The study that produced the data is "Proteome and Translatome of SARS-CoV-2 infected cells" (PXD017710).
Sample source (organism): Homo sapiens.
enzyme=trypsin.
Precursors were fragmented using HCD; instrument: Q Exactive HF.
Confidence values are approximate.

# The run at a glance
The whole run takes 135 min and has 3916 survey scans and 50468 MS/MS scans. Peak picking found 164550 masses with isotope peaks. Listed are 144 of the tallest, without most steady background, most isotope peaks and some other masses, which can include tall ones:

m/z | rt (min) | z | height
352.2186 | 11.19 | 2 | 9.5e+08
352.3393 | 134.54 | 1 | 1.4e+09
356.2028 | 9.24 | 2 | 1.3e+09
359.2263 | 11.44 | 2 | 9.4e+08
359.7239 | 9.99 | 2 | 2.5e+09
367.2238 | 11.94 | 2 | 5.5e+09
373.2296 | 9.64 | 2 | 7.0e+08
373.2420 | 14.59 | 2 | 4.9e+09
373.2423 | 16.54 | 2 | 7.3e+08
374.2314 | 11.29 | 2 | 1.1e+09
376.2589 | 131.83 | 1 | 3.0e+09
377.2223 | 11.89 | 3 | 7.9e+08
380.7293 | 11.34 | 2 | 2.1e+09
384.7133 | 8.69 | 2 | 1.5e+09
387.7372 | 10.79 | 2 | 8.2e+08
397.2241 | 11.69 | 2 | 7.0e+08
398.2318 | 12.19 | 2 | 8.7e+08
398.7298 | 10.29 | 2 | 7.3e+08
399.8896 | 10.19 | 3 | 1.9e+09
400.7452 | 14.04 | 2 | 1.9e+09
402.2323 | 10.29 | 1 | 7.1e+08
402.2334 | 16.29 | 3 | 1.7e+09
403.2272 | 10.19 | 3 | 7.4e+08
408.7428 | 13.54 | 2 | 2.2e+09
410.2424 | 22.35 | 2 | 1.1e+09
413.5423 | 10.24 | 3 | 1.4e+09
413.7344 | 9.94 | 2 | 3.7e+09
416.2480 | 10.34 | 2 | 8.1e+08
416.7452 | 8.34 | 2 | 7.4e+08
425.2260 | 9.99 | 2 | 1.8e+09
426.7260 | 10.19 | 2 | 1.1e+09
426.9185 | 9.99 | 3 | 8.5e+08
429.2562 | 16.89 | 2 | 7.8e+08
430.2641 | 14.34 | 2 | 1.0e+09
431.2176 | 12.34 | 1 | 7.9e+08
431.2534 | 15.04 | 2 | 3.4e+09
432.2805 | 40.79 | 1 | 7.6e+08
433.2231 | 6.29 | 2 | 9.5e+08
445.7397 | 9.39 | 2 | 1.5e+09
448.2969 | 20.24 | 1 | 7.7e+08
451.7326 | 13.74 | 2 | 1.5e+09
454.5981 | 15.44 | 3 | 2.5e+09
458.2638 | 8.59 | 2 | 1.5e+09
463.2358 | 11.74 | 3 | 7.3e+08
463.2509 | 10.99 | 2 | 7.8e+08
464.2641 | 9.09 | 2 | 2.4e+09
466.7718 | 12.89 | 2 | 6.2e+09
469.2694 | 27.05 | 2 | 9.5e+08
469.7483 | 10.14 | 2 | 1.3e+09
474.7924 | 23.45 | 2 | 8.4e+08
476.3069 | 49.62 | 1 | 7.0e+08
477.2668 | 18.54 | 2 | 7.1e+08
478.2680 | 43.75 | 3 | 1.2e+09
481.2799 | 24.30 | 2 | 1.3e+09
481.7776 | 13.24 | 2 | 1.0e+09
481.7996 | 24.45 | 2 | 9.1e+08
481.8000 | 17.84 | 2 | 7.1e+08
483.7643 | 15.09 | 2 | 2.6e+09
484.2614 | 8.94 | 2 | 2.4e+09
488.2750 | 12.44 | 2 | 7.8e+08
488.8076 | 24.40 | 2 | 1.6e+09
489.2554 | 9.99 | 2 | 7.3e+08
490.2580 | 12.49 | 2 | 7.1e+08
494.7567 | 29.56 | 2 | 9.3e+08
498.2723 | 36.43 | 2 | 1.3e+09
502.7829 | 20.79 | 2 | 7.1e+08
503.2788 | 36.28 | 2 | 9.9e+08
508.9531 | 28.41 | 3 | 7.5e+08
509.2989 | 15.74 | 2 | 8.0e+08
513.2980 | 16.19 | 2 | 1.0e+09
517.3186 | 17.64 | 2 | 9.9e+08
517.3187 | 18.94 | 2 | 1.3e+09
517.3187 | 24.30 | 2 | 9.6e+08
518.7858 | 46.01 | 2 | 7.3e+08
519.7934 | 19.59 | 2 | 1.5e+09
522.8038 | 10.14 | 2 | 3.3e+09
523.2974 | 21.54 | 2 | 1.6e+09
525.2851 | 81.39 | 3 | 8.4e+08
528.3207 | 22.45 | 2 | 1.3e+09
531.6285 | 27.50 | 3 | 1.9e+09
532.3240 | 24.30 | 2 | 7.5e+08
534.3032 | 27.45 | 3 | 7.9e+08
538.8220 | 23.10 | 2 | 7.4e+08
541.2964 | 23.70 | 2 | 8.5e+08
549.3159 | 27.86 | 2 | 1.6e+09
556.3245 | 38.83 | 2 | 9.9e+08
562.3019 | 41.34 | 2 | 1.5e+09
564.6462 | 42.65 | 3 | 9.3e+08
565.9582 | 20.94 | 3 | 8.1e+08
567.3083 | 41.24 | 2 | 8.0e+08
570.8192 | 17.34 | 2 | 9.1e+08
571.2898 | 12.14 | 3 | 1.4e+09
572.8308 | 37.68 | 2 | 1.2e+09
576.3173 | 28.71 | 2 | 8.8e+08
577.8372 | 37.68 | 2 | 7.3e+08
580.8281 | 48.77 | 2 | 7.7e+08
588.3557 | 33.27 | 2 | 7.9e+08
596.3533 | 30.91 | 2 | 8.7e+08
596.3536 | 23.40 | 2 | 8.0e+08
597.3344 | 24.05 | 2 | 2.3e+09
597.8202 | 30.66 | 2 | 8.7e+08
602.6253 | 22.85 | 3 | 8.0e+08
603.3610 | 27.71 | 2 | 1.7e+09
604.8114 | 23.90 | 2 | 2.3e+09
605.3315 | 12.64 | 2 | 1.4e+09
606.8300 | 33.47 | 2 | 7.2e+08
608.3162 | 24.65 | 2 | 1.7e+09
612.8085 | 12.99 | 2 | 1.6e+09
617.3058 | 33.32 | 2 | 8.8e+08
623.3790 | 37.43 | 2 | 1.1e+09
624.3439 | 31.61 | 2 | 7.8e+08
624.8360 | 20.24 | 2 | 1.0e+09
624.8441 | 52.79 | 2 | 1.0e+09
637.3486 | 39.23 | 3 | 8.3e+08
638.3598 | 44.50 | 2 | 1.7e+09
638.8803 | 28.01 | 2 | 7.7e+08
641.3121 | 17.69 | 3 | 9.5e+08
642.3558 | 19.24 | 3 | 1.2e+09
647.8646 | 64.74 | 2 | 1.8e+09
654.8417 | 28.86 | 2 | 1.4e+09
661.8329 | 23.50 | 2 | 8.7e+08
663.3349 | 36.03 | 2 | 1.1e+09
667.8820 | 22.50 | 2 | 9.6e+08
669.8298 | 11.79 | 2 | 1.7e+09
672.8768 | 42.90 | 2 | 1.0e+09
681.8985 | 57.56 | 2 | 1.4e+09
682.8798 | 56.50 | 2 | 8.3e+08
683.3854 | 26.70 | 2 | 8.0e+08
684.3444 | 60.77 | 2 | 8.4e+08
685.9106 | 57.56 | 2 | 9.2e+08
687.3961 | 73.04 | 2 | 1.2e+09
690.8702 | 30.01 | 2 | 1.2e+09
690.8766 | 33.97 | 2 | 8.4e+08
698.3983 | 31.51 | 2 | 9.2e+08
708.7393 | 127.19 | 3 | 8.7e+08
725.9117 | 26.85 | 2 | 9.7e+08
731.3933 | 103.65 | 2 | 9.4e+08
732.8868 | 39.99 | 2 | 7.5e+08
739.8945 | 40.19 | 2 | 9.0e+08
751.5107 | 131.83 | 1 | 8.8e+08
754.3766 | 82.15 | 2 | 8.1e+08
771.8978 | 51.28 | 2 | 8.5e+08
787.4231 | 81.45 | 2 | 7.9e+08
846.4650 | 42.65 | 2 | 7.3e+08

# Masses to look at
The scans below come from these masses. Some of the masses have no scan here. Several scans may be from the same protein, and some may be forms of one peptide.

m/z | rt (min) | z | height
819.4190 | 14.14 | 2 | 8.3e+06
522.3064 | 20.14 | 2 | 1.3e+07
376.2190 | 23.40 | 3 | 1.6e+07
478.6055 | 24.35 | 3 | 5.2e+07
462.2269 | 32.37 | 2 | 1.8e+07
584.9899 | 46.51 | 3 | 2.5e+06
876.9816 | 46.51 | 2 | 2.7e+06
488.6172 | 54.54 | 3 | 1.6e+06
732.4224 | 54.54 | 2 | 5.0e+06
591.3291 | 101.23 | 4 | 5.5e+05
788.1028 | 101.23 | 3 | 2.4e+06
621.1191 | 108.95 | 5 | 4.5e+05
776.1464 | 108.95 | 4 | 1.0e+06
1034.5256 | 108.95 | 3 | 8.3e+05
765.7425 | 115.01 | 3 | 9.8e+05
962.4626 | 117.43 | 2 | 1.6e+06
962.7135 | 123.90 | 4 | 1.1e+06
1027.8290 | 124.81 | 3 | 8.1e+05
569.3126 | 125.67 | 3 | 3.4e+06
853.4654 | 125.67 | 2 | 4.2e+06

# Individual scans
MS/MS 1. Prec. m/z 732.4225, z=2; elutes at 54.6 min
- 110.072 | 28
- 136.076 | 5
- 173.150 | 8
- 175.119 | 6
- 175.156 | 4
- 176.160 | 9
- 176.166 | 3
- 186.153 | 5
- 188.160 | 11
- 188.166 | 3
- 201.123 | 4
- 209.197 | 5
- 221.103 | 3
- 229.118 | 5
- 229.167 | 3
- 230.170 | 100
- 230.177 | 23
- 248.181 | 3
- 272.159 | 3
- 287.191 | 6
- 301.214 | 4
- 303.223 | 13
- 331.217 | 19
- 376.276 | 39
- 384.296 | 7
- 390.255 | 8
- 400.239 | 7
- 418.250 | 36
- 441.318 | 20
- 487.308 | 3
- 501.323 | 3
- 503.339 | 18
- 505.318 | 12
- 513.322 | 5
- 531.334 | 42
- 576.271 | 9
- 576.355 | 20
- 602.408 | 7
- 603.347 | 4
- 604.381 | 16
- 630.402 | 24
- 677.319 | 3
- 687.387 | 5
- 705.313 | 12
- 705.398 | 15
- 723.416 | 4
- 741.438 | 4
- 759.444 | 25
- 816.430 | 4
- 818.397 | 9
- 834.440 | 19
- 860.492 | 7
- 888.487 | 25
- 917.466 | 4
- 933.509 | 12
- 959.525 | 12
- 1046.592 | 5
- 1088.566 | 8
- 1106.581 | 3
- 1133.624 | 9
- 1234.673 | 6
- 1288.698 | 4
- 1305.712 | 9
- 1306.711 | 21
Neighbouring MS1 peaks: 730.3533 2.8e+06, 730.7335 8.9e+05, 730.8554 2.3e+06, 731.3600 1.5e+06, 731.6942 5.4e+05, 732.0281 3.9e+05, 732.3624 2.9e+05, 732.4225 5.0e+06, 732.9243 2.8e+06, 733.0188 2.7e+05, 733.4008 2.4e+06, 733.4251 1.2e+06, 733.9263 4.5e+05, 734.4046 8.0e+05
Possible identities:
* [TMT6plex]-TSLVEEAEK[TMT6plex]: 0.99
From: Laminin subunit alpha-3 (LAMA3, Q16787)
Labelled peaks:
m/z 376.276: y1
m/z 505.318: y2
m/z 576.355: y3
m/z 705.398: y4
m/z 834.440: y5
m/z 933.509: y6
m/z 1046.592: y7
m/z 1133.624: y8
m/z 331.217: b1
m/z 418.250: b2
m/z 531.334: b3
m/z 630.402: b4
m/z 759.444: b5
m/z 888.487: b6
m/z 959.525: b7
m/z 1088.566: b8
m/z 487.308: y2-18
m/z 687.387: y4-18
m/z 816.430: y5-18
m/z 400.239: b2-18
m/z 513.322: b3-18
m/z 741.438: b5-18
m/z 303.223: a1
m/z 390.255: a2
m/z 503.339: a3
m/z 602.408: a4
m/z 860.492: a6
m/z 723.416: p-18^2+
m/z 201.123: int SL
m/z 229.118: int VE
m/z 230.170: cleaved tag

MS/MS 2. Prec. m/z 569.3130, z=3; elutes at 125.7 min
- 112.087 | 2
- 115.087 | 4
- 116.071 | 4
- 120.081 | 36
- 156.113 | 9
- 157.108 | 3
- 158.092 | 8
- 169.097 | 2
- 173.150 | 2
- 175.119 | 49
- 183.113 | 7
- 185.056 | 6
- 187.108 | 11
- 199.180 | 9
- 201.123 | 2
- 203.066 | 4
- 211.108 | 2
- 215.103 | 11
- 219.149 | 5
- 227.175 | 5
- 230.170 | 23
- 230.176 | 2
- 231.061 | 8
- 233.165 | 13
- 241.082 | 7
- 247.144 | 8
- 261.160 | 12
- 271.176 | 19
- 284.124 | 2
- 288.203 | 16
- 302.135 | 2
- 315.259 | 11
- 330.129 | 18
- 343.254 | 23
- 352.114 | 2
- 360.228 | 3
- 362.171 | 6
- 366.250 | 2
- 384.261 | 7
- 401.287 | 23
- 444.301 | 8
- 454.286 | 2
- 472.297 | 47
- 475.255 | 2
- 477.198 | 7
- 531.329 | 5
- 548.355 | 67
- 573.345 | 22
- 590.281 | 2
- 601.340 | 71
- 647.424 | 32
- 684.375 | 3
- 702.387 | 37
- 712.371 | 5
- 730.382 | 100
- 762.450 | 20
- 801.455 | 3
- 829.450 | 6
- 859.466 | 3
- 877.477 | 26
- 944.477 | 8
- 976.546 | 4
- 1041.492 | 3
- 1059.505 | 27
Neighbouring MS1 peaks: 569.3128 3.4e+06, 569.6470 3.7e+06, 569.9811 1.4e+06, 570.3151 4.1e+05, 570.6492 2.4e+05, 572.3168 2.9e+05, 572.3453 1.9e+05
Possible identities:
* [TMT6plex]-LEEEVDDVFLIR: 0.99
From: G-rich sequence factor 1 (GRSF1, Q12849)
Labelled peaks:
m/z 175.119: y1
m/z 288.203: y2
m/z 401.287: y3
m/z 548.355: y4
m/z 647.424: y5
m/z 762.450: y6
m/z 877.477: y7
m/z 976.546: y8
m/z 343.254: b1
m/z 472.297: b2
m/z 601.340: b3
m/z 730.382: b4
m/z 829.450: b5
m/z 944.477: b6
m/z 1059.505: b7
m/z 157.108: y1-18
m/z 158.092: y1-17
m/z 271.176: y2-17
m/z 384.261: y3-17
m/z 531.329: y4-17
m/z 859.466: y7-18
m/z 454.286: b2-18
m/z 712.371: b4-18
m/z 1041.492: b7-18
m/z 315.259: a1
m/z 444.301: a2
m/z 573.345: a3
m/z 702.387: a4
m/z 801.455: a5
m/z 187.108: int VD-28
m/z 199.180: int LI-28
m/z 203.066: int DD-28
m/z 215.103: int VD
m/z 219.149: int VF-28
m/z 227.175: int LI
m/z 231.061: int DD
m/z 233.165: int FL-28
m/z 247.144: int VF
m/z 261.160: int FL
m/z 330.129: int VDD
m/z 360.228: int VFL
m/z 362.171: int DVF
m/z 475.255: int DVFL
m/z 477.198: int DDVF
m/z 112.087: imm(R-17)
m/z 120.081: imm(F)
m/z 230.170: cleaved tag

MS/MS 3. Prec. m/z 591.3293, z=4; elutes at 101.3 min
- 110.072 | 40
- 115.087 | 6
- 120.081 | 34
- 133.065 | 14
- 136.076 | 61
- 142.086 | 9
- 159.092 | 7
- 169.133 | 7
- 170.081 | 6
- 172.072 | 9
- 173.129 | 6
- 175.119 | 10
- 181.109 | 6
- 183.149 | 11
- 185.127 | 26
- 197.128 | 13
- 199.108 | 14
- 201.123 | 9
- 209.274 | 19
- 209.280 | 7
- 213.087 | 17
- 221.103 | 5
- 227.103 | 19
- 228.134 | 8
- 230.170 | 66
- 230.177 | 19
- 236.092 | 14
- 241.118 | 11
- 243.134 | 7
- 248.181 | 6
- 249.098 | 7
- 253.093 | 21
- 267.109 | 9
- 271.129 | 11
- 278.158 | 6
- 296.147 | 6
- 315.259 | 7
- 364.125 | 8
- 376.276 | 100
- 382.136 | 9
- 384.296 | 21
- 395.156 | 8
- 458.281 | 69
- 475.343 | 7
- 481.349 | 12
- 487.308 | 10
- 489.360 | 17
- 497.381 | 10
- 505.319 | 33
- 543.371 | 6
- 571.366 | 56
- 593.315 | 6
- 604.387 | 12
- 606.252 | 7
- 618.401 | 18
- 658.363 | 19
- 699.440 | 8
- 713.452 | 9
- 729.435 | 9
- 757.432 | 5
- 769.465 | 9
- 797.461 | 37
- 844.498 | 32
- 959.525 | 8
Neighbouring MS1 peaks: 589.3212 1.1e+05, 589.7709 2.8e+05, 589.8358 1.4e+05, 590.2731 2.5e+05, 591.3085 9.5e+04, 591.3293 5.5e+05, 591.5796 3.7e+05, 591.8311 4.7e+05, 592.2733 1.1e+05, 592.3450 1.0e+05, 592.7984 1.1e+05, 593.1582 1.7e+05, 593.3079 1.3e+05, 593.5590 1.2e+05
Possible identities:
* [TMT6plex]-IDLPEVQIEHDPELEK[TMT6plex]: 0.99
From: Zinc finger protein 638 (ZNF638, Q14966)
Labelled peaks:
m/z 376.276: y1
m/z 505.319: y2
m/z 618.401: y3
m/z 844.498: y5
m/z 959.525: y6
m/z 458.281: b2
m/z 571.366: b3
m/z 797.461: b5
m/z 487.308: y2-18
m/z 729.435: y4-18
m/z 315.259: a1
m/z 543.371: a3
m/z 769.465: a5
m/z 364.125: int EHD-18
m/z 382.136: int EHD
m/z 110.072: imm(H)
m/z 230.170: cleaved tag

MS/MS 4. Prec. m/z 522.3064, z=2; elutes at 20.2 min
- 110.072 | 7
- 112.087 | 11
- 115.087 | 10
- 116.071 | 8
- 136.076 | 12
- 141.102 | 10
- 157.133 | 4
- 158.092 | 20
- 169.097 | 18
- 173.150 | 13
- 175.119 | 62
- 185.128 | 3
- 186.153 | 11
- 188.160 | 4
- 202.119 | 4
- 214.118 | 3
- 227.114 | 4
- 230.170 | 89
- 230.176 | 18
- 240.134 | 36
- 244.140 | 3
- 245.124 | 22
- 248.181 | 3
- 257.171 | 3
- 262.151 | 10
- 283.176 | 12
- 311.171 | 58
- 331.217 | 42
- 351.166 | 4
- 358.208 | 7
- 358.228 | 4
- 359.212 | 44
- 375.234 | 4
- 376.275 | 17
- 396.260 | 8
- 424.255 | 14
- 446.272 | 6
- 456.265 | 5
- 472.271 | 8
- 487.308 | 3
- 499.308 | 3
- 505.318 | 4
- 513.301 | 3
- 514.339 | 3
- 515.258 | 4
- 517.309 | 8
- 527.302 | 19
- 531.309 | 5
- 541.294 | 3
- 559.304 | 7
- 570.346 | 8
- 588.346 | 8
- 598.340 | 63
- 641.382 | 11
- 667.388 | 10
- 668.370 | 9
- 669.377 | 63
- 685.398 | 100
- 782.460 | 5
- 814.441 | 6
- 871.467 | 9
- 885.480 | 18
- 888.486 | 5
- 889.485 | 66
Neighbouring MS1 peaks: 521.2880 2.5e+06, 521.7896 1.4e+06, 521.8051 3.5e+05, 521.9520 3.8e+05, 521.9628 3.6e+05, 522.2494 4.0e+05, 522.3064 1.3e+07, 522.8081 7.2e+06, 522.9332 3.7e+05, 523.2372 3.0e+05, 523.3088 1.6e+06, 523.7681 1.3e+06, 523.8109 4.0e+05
Possible identities:
* [TMT6plex]-EPAAAISR: 0.90
Labelled peaks:
m/z 175.119: y1
m/z 262.151: y2
m/z 375.234: y3
m/z 446.272: y4
m/z 517.309: y5
m/z 588.346: y6
m/z 685.398: y7
m/z 359.212: b1
m/z 456.265: b2
m/z 527.302: b3
m/z 598.340: b4
m/z 669.377: b5
m/z 782.460: b6
m/z 158.092: y1-17
m/z 244.140: y2-18
m/z 245.124: y2-17
m/z 358.208: y3-17
m/z 667.388: y7-18
m/z 668.370: y7-17
m/z 331.217: a1
m/z 499.308: a3
m/z 570.346: a4
m/z 641.382: a5
m/z 513.301: p-18^2+
m/z 141.102: int PA-28
m/z 157.133: int AI-28
m/z 169.097: int PA
m/z 185.128: int AI
m/z 214.118: int AAA
m/z 240.134: int PAA
m/z 311.171: int PAAA
m/z 424.255: int PAAAI
m/z 112.087: imm(R-17)
m/z 230.170: cleaved tag

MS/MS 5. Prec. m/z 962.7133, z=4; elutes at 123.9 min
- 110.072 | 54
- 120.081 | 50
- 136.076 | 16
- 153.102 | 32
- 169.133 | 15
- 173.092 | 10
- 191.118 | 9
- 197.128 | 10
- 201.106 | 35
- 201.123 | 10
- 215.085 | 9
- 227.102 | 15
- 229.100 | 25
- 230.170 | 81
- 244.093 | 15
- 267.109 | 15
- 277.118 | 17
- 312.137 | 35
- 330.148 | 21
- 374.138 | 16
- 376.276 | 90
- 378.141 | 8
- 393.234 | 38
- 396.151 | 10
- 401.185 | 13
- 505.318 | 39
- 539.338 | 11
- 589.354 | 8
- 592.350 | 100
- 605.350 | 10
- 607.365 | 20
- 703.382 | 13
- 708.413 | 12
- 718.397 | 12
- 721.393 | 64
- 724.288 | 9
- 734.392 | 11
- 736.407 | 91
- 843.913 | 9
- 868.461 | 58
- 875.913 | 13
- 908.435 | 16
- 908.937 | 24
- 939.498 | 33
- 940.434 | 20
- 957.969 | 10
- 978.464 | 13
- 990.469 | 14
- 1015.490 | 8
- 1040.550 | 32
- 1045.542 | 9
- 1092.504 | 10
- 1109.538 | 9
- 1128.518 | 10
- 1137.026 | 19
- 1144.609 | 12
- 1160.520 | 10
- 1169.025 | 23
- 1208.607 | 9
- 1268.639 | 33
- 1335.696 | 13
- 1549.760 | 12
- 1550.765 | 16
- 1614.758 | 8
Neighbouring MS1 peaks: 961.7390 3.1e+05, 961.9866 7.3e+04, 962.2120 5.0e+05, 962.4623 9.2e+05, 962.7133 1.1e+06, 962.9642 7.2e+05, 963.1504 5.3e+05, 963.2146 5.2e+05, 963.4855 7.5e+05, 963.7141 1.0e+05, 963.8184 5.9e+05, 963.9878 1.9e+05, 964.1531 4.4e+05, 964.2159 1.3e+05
Possible identities:
* [TMT6plex]-YITEPEM[Oxidation]VFEEHEVNEDIQPMTAFESEK[TMT6plex] selected as M+2: 0.95
From: G-rich sequence factor 1 (GRSF1, Q12849)
Labelled peaks:
m/z 376.276: y1
m/z 505.318: y2
m/z 592.350: y3
m/z 721.393: y4
m/z 868.461: y5
m/z 939.498: y6
m/z 1040.550: y7
m/z 1268.639: y9
m/z 393.234: b1
m/z 607.365: b3
m/z 736.407: b4
m/z 1109.538: b7
m/z 1208.607: b8
m/z 875.913: b12^2+
m/z 940.434: b13^2+
m/z 1169.025: b17^2+
m/z 703.382: y4-18
m/z 589.354: b3-18
m/z 718.397: b4-18
m/z 1045.542: b7-64
m/z 1144.609: b8-64
m/z 1549.760: b11-64
m/z 1160.520: b17-17^2+
m/z 708.413: a4
m/z 173.092: int TA
m/z 201.106: int PM-28
m/z 227.102: int EP
m/z 229.100: int PM
m/z 244.093: int NE
m/z 267.109: int EH
m/z 277.118: int FE
m/z 312.137: int PMT-18
m/z 330.148: int PMT
m/z 374.138: int PEM[Oxidation]
m/z 378.141: int EEH-18
m/z 396.151: int EEH
m/z 401.185: int PMTA
m/z 110.072: imm(H)
m/z 120.081: imm(F)
m/z 136.076: imm(Y)
m/z 230.170: cleaved tag
m/z 1550.765: b11-64 13C

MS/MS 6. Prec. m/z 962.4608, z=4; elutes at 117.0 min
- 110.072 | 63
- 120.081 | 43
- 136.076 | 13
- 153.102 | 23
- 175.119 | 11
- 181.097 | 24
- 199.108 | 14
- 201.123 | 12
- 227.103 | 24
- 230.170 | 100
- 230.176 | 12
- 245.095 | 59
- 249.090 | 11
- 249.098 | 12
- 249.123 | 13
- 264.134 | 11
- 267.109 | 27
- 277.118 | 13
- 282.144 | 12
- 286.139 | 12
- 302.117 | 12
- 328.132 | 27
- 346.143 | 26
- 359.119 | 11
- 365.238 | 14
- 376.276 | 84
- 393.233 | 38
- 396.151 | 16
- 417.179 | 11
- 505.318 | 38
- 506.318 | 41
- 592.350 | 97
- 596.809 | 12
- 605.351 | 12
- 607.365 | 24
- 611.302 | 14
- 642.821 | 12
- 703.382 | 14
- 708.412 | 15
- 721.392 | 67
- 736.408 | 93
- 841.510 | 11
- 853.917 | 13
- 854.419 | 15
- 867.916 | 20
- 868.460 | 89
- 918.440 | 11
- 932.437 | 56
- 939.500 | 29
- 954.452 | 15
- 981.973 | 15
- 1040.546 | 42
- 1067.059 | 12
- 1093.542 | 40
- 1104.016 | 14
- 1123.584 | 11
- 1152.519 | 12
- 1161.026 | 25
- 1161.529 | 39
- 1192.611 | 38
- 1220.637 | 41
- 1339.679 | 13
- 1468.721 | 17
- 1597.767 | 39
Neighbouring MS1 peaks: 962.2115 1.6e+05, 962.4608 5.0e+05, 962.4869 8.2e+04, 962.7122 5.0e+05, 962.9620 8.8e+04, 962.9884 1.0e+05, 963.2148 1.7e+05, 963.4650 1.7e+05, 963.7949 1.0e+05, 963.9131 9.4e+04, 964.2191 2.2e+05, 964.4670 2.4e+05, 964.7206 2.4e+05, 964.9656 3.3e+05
Possible identities:
* [TMT6plex]-YITEPEMVFEEHEVNEDIQPM[Oxidation]TAFESEK[TMT6plex] selected as M+1: 0.90
From: G-rich sequence factor 1 (GRSF1, Q12849)
Labelled peaks:
m/z 376.276: y1
m/z 505.318: y2
m/z 592.350: y3
m/z 721.392: y4
m/z 868.460: y5
m/z 939.500: y6
m/z 1040.546: y7
m/z 642.821: y9^2+
m/z 918.440: y21^3+
m/z 393.233: b1
m/z 506.318: b2
m/z 607.365: b3
m/z 736.408: b4
m/z 1093.542: b7
m/z 1192.611: b8
m/z 1339.679: b9
m/z 1468.721: b10
m/z 1597.767: b11
m/z 867.916: b12^2+
m/z 932.437: b13^2+
m/z 981.973: b14^2+
m/z 1161.026: b17^2+
m/z 703.382: y4-18
m/z 1123.584: y8-64
m/z 1220.637: y9-64
m/z 1152.519: b17-17^2+
m/z 365.238: a1
m/z 708.412: a4
m/z 199.108: int EP-28
m/z 227.103: int EP
m/z 245.095: int PM[Oxidation]
m/z 249.090: int M[Oxidation]T
m/z 249.098: int EH-18
m/z 249.123: int FE-28
m/z 267.109: int EH
m/z 277.118: int FE
m/z 328.132: int PM[Oxidation]T-18
m/z 346.143: int PM[Oxidation]T
m/z 359.119: int NED
m/z 396.151: int EEH
m/z 417.179: int PM[Oxidation]TA
m/z 110.072: imm(H)
m/z 120.081: imm(F)
m/z 136.076: imm(Y)
m/z 230.170: cleaved tag
m/z 1161.529: b17^2+ 13C

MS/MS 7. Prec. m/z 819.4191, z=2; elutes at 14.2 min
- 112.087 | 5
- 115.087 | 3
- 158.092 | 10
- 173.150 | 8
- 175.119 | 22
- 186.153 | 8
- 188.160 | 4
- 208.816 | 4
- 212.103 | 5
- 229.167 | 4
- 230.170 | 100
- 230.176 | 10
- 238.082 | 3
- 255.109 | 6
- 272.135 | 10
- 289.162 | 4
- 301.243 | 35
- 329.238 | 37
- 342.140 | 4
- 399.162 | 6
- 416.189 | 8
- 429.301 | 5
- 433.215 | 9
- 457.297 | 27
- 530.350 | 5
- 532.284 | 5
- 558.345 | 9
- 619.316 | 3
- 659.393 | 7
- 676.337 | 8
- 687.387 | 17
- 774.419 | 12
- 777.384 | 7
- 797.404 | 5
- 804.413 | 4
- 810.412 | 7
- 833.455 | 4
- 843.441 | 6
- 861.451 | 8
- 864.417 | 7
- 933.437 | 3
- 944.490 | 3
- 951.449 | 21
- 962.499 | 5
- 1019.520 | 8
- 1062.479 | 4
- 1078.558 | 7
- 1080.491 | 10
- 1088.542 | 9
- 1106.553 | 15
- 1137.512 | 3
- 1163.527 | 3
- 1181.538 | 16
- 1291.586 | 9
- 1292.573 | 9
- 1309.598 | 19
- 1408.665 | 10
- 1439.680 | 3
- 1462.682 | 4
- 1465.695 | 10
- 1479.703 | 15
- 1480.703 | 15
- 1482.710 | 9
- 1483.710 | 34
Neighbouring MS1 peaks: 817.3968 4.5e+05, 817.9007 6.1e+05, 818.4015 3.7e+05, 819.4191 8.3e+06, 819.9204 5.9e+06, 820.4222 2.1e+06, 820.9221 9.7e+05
Possible identities:
* [TMT6plex]-VQTESSTGSVGSNR: 0.99
From: Protein pelota homolog (PELO, Q9BRX2)
Labelled peaks:
m/z 175.119: y1
m/z 289.162: y2
m/z 433.215: y4
m/z 532.284: y5
m/z 619.316: y6
m/z 676.337: y7
m/z 777.384: y8
m/z 864.417: y9
m/z 951.449: y10
m/z 1080.491: y11
m/z 1181.538: y12
m/z 1309.598: y13
m/z 329.238: b1
m/z 457.297: b2
m/z 558.345: b3
m/z 687.387: b4
m/z 774.419: b5
m/z 861.451: b6
m/z 962.499: b7
m/z 1019.520: b8
m/z 1106.553: b9
m/z 158.092: y1-17
m/z 272.135: y2-17
m/z 416.189: y4-17
m/z 933.437: y10-18
m/z 1062.479: y11-18
m/z 1163.527: y12-18
m/z 1291.586: y13-18
m/z 1292.573: y13-17
m/z 843.441: b6-18
m/z 944.490: b7-18
m/z 1088.542: b9-18
m/z 301.243: a1
m/z 429.301: a2
m/z 530.350: a3
m/z 659.393: a4
m/z 833.455: a6
m/z 1078.558: a9
m/z 810.412: p-18^2+
m/z 112.087: imm(R-17)
m/z 230.170: cleaved tag

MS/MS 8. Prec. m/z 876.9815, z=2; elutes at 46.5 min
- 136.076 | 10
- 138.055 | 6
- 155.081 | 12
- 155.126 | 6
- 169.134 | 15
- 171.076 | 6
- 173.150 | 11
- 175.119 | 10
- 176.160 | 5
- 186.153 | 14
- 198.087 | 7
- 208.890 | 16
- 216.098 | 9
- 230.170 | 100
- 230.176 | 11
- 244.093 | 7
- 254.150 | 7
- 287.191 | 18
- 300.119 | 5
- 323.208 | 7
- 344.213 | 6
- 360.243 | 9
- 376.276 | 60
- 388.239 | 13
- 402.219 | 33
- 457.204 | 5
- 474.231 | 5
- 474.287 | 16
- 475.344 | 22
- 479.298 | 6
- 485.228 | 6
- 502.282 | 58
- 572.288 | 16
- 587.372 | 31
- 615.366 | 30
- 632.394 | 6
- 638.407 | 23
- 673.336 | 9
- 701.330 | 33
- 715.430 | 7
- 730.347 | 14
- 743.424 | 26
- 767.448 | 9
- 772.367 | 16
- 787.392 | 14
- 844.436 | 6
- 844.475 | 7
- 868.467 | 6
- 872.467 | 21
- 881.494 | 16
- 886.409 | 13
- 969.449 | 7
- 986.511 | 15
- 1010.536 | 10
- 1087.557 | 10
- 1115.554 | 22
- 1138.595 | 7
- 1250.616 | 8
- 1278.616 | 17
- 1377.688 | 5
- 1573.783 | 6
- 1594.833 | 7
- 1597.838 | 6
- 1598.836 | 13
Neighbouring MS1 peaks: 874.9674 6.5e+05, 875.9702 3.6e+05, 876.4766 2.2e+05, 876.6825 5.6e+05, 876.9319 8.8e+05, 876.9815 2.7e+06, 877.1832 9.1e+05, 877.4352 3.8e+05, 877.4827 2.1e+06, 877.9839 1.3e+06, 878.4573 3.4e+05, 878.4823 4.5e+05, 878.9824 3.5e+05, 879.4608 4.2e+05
Possible identities:
* [TMT6plex]-GTNIQENEYVK[TMT6plex]: 0.99
From: Protein pelota homolog (PELO, Q9BRX2)
Labelled peaks:
m/z 376.276: y1
m/z 475.344: y2
m/z 638.407: y3
m/z 767.448: y4
m/z 881.494: y5
m/z 1010.536: y6
m/z 1138.595: y7
m/z 287.191: b1
m/z 388.239: b2
m/z 502.282: b3
m/z 615.366: b4
m/z 743.424: b5
m/z 872.467: b6
m/z 986.511: b7
m/z 1115.554: b8
m/z 1278.616: b9
m/z 1377.688: b10
m/z 360.243: a2
m/z 474.287: a3
m/z 587.372: a4
m/z 715.430: a5
m/z 844.475: a6
m/z 1087.557: a8
m/z 1250.616: a9
m/z 868.467: p-17^2+
m/z 198.087: int TN-18
m/z 216.098: int TN
m/z 244.093: int EN
m/z 136.076: imm(Y)
m/z 230.170: cleaved tag

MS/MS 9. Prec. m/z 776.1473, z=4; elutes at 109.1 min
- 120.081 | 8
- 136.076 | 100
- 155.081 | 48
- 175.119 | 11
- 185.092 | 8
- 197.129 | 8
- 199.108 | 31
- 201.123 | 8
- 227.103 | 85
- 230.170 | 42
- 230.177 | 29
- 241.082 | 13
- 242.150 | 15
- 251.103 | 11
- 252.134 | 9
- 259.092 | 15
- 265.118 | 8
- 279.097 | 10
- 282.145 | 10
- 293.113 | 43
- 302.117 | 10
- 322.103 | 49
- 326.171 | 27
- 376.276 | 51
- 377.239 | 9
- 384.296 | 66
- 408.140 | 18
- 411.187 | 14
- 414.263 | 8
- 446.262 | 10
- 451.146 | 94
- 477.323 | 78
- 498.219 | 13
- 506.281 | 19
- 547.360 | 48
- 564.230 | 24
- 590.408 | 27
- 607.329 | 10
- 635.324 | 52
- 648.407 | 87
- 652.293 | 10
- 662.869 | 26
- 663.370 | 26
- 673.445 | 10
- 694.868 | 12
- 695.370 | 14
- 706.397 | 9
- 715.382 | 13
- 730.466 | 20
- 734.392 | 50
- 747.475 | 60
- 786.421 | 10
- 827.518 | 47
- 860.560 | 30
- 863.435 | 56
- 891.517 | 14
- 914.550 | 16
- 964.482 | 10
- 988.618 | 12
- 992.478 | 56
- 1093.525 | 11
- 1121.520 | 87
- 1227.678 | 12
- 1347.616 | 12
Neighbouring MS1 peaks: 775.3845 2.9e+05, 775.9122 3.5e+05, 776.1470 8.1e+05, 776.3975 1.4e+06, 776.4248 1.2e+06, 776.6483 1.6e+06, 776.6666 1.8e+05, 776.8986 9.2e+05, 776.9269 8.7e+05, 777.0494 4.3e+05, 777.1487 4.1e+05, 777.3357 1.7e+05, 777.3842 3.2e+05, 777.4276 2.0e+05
Possible identities:
* [TMT6plex]-FEEVEEEPEVIPGPPSESPGM[Oxidation]LTK[TMT6plex]: 0.99
From: U4/U6 small nuclear ribonucleoprotein Prp3 (PRPF3, O43395)
Labelled peaks:
m/z 376.276: y1
m/z 477.323: y2
m/z 590.408: y3
m/z 891.517: y6
m/z 446.262: y6^2+
m/z 694.868: y11^2+
m/z 377.239: b1
m/z 506.281: b2
m/z 635.324: b3
m/z 734.392: b4
m/z 863.435: b5
m/z 992.478: b6
m/z 1121.520: b7
m/z 1347.616: b9
m/z 673.445: y4-64
m/z 730.466: y5-64
m/z 827.518: y6-64
m/z 414.263: y6-64^2+
m/z 914.550: y7-64
m/z 1227.678: y10-64
m/z 662.869: y11-64^2+
m/z 607.329: a3
m/z 706.397: a4
m/z 964.482: a6
m/z 1093.525: a7
m/z 252.134: int PGP
m/z 282.145: int PPS
m/z 302.117: int PGM[Oxidation]
m/z 326.171: int PEV
m/z 411.187: int PPSE
m/z 498.219: int PPSES
m/z 120.081: imm(F)
m/z 230.170: cleaved tag
m/z 663.370: y11-64^2+ 13C
m/z 695.370: y11^2+ 13C

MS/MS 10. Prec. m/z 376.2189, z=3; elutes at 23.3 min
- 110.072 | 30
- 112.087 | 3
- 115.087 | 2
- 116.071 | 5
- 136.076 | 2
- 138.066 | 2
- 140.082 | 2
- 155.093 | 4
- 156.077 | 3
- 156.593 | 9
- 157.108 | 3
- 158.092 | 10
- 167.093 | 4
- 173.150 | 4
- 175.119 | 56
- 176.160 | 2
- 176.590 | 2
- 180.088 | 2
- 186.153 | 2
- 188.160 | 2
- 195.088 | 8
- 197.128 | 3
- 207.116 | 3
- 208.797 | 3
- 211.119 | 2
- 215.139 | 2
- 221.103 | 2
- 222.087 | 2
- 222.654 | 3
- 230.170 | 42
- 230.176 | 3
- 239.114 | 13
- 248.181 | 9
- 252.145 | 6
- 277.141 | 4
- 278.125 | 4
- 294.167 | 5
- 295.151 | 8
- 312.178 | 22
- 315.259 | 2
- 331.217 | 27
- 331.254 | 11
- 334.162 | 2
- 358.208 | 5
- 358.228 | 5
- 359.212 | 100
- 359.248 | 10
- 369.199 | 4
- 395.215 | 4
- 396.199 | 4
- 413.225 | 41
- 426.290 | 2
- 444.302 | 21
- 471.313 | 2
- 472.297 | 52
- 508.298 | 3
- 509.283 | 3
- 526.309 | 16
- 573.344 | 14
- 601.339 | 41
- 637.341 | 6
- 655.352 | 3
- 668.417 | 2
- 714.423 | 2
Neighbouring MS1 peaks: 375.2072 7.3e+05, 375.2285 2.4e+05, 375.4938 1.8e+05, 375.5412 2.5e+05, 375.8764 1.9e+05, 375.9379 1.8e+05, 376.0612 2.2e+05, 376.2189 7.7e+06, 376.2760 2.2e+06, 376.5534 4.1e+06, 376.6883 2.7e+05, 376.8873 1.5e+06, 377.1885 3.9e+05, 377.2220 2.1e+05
Possible identities:
* [TMT6plex]-EIELTHR: 0.99
From: U4/U6 small nuclear ribonucleoprotein Prp3 (PRPF3, O43395)
Labelled peaks:
m/z 175.119: y1
m/z 312.178: y2
m/z 156.593: y2^2+
m/z 413.225: y3
m/z 207.116: y3^2+
m/z 526.309: y4
m/z 655.352: y5
m/z 359.212: b1
m/z 472.297: b2
m/z 601.339: b3
m/z 714.423: b4
m/z 157.108: y1-18
m/z 158.092: y1-17
m/z 294.167: y2-18
m/z 295.151: y2-17
m/z 395.215: y3-18
m/z 396.199: y3-17
m/z 508.298: y4-18
m/z 509.283: y4-17
m/z 637.341: y5-18
m/z 331.217: a1
m/z 444.302: a2
m/z 573.344: a3
m/z 197.128: int LT-18
m/z 211.119: int TH-28
m/z 215.139: int LT
m/z 221.103: int TH-18
m/z 239.114: int TH
m/z 110.072: imm(H)
m/z 112.087: imm(R-17)
m/z 230.170: cleaved tag

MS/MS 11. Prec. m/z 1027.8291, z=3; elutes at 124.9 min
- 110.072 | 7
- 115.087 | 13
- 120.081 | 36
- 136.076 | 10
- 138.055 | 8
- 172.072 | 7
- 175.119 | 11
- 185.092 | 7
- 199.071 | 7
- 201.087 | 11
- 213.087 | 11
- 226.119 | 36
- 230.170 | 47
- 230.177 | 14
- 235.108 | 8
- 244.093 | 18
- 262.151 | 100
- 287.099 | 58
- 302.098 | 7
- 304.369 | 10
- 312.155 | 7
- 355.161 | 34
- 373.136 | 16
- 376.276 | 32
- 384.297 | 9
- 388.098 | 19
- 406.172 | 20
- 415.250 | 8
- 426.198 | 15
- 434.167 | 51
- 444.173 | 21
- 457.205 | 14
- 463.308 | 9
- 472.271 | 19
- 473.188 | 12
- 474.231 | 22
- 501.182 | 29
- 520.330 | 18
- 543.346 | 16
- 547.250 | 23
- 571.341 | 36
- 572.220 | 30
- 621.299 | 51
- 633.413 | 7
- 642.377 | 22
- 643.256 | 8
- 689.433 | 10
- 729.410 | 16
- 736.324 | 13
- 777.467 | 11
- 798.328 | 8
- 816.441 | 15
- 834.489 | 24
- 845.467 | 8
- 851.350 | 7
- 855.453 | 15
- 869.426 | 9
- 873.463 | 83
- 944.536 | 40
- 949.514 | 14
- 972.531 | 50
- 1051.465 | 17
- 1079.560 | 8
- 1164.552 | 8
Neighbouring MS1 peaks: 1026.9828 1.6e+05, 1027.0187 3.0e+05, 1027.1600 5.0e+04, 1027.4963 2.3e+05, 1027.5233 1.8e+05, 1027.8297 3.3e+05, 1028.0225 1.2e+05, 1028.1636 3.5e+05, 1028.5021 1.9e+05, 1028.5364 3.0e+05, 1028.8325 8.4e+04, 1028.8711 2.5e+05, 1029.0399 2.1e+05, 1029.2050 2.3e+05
Possible identities:
* [TMT6plex]-ANGVASSGVPQEAENEFLSLDDFPDSR selected as M+1: 0.98
From: Condensin-2 complex subunit H2 (NCAPH2, Q6IBW4)
Labelled peaks:
m/z 175.119: y1
m/z 262.151: y2
m/z 474.231: y4
m/z 621.299: y5
m/z 736.324: y6
m/z 851.350: y7
m/z 1051.465: y9
m/z 1164.552: y10
m/z 415.250: b2
m/z 472.271: b3
m/z 571.341: b4
m/z 642.377: b5
m/z 729.410: b6
m/z 816.441: b7
m/z 873.463: b8
m/z 972.531: b9
m/z 457.205: y4-17
m/z 855.453: b8-18
m/z 543.346: a4
m/z 845.467: a8
m/z 944.536: a9
m/z 172.072: int NG
m/z 185.092: int PD-28
m/z 201.087: int EA
m/z 213.087: int PD
m/z 226.119: int PQ
m/z 244.093: int EN
m/z 355.161: int PQE
m/z 373.136: int ENE
m/z 426.198: int PQEA
m/z 444.173: int EAEN
m/z 120.081: imm(F)
m/z 230.170: cleaved tag

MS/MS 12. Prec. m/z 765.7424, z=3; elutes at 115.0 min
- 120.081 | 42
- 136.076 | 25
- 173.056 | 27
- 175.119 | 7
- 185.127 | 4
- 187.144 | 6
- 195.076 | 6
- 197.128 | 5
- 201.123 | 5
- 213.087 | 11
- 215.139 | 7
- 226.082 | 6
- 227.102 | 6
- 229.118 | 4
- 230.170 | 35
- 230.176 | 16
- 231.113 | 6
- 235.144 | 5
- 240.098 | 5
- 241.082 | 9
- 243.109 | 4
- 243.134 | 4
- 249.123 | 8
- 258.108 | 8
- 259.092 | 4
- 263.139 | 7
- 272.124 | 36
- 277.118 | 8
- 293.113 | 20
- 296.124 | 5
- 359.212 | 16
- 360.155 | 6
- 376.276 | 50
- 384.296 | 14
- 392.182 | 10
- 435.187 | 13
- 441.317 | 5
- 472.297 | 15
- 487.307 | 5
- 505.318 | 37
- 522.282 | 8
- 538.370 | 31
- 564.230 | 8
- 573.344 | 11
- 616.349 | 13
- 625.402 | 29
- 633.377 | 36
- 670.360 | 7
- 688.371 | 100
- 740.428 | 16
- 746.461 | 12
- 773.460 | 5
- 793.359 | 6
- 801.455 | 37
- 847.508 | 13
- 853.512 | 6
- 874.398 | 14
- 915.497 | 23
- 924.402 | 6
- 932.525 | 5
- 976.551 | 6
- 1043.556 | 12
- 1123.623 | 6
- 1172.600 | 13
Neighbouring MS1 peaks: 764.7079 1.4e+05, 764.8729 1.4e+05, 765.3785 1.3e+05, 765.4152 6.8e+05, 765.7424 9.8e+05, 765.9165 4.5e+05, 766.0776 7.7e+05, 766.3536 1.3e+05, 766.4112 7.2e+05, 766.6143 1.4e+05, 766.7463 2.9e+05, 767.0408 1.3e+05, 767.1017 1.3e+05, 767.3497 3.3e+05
Possible identities:
* [TMT6plex]-ELTDLNQEFETLQEK[TMT6plex]: 0.99
From: Laminin subunit alpha-3 (LAMA3, Q16787)
Labelled peaks:
m/z 376.276: y1
m/z 505.318: y2
m/z 633.377: y3
m/z 746.461: y4
m/z 847.508: y5
m/z 976.551: y6
m/z 1123.623: y7
m/z 359.212: b1
m/z 472.297: b2
m/z 573.344: b3
m/z 688.371: b4
m/z 801.455: b5
m/z 915.497: b6
m/z 1043.556: b7
m/z 1172.600: b8
m/z 487.307: y2-18
m/z 616.349: y3-17
m/z 670.360: b4-18
m/z 773.460: a5
m/z 187.144: int LT-28
m/z 197.128: int LT-18
m/z 201.123: int DL-28
m/z 215.139: int LT
m/z 229.118: int DL
m/z 240.098: int QE-18
m/z 243.109: int NQ
m/z 249.123: int EF-28
m/z 258.108: int QE
m/z 277.118: int EF
m/z 120.081: imm(F)
m/z 230.170: cleaved tag

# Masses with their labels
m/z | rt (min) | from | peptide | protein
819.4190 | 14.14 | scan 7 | [TMT6plex]-VQTESSTGSVGSNR | PELO
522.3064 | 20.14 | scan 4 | [TMT6plex]-EPAAAISR | -
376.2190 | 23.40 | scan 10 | [TMT6plex]-EIELTHR | PRPF3
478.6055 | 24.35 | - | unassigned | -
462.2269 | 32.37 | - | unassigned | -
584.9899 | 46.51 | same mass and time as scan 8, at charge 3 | [TMT6plex]-GTNIQENEYVK[TMT6plex] | PELO
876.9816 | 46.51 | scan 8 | [TMT6plex]-GTNIQENEYVK[TMT6plex] | PELO
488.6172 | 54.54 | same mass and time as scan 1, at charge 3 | [TMT6plex]-TSLVEEAEK[TMT6plex] | LAMA3
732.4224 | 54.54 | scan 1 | [TMT6plex]-TSLVEEAEK[TMT6plex] | LAMA3
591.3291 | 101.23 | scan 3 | [TMT6plex]-IDLPEVQIEHDPELEK[TMT6plex] | ZNF638
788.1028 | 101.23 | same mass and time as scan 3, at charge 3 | [TMT6plex]-IDLPEVQIEHDPELEK[TMT6plex] | ZNF638
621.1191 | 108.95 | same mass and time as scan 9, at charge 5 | [TMT6plex]-FEEVEEEPEVIPGPPSESPGM[Oxidation]LTK[TMT6plex] | PRPF3
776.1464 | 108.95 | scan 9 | [TMT6plex]-FEEVEEEPEVIPGPPSESPGM[Oxidation]LTK[TMT6plex] | PRPF3
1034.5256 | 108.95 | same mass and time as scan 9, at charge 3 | [TMT6plex]-FEEVEEEPEVIPGPPSESPGM[Oxidation]LTK[TMT6plex] | PRPF3
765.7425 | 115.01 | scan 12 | [TMT6plex]-ELTDLNQEFETLQEK[TMT6plex] | LAMA3
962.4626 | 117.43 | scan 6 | [TMT6plex]-YITEPEMVFEEHEVNEDIQPM[Oxidation]TAFESEK[TMT6plex] selected as M+1 | GRSF1
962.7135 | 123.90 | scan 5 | [TMT6plex]-YITEPEM[Oxidation]VFEEHEVNEDIQPMTAFESEK[TMT6plex] selected as M+2 | GRSF1
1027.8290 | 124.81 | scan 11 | [TMT6plex]-ANGVASSGVPQEAENEFLSLDDFPDSR selected as M+1 | NCAPH2
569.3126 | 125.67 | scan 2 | [TMT6plex]-LEEEVDDVFLIR | GRSF1
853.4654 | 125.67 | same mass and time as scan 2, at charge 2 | [TMT6plex]-LEEEVDDVFLIR | GRSF1

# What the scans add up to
- Scans 1 and 12: 2 peptides of Laminin subunit alpha-3 (LAMA3, Q16787). These scans cover residues 1894-1908 and 2136-2144 of its 3333 residues.
- Scans 2, 5 and 6: 2 peptides of G-rich sequence factor 1 (GRSF1, Q12849). These scans cover residues 142-153 and 349-376 of its 480 residues.
- Scans 7 and 8: 2 peptides of Protein pelota homolog (PELO, Q9BRX2). These scans cover residues 47-60 and 85-95 of its 385 residues.
- Scans 9 and 10: 2 peptides of U4/U6 small nuclear ribonucleoprotein Prp3 (PRPF3, O43395). These scans cover residues 116-139 and 271-277 of its 683 residues.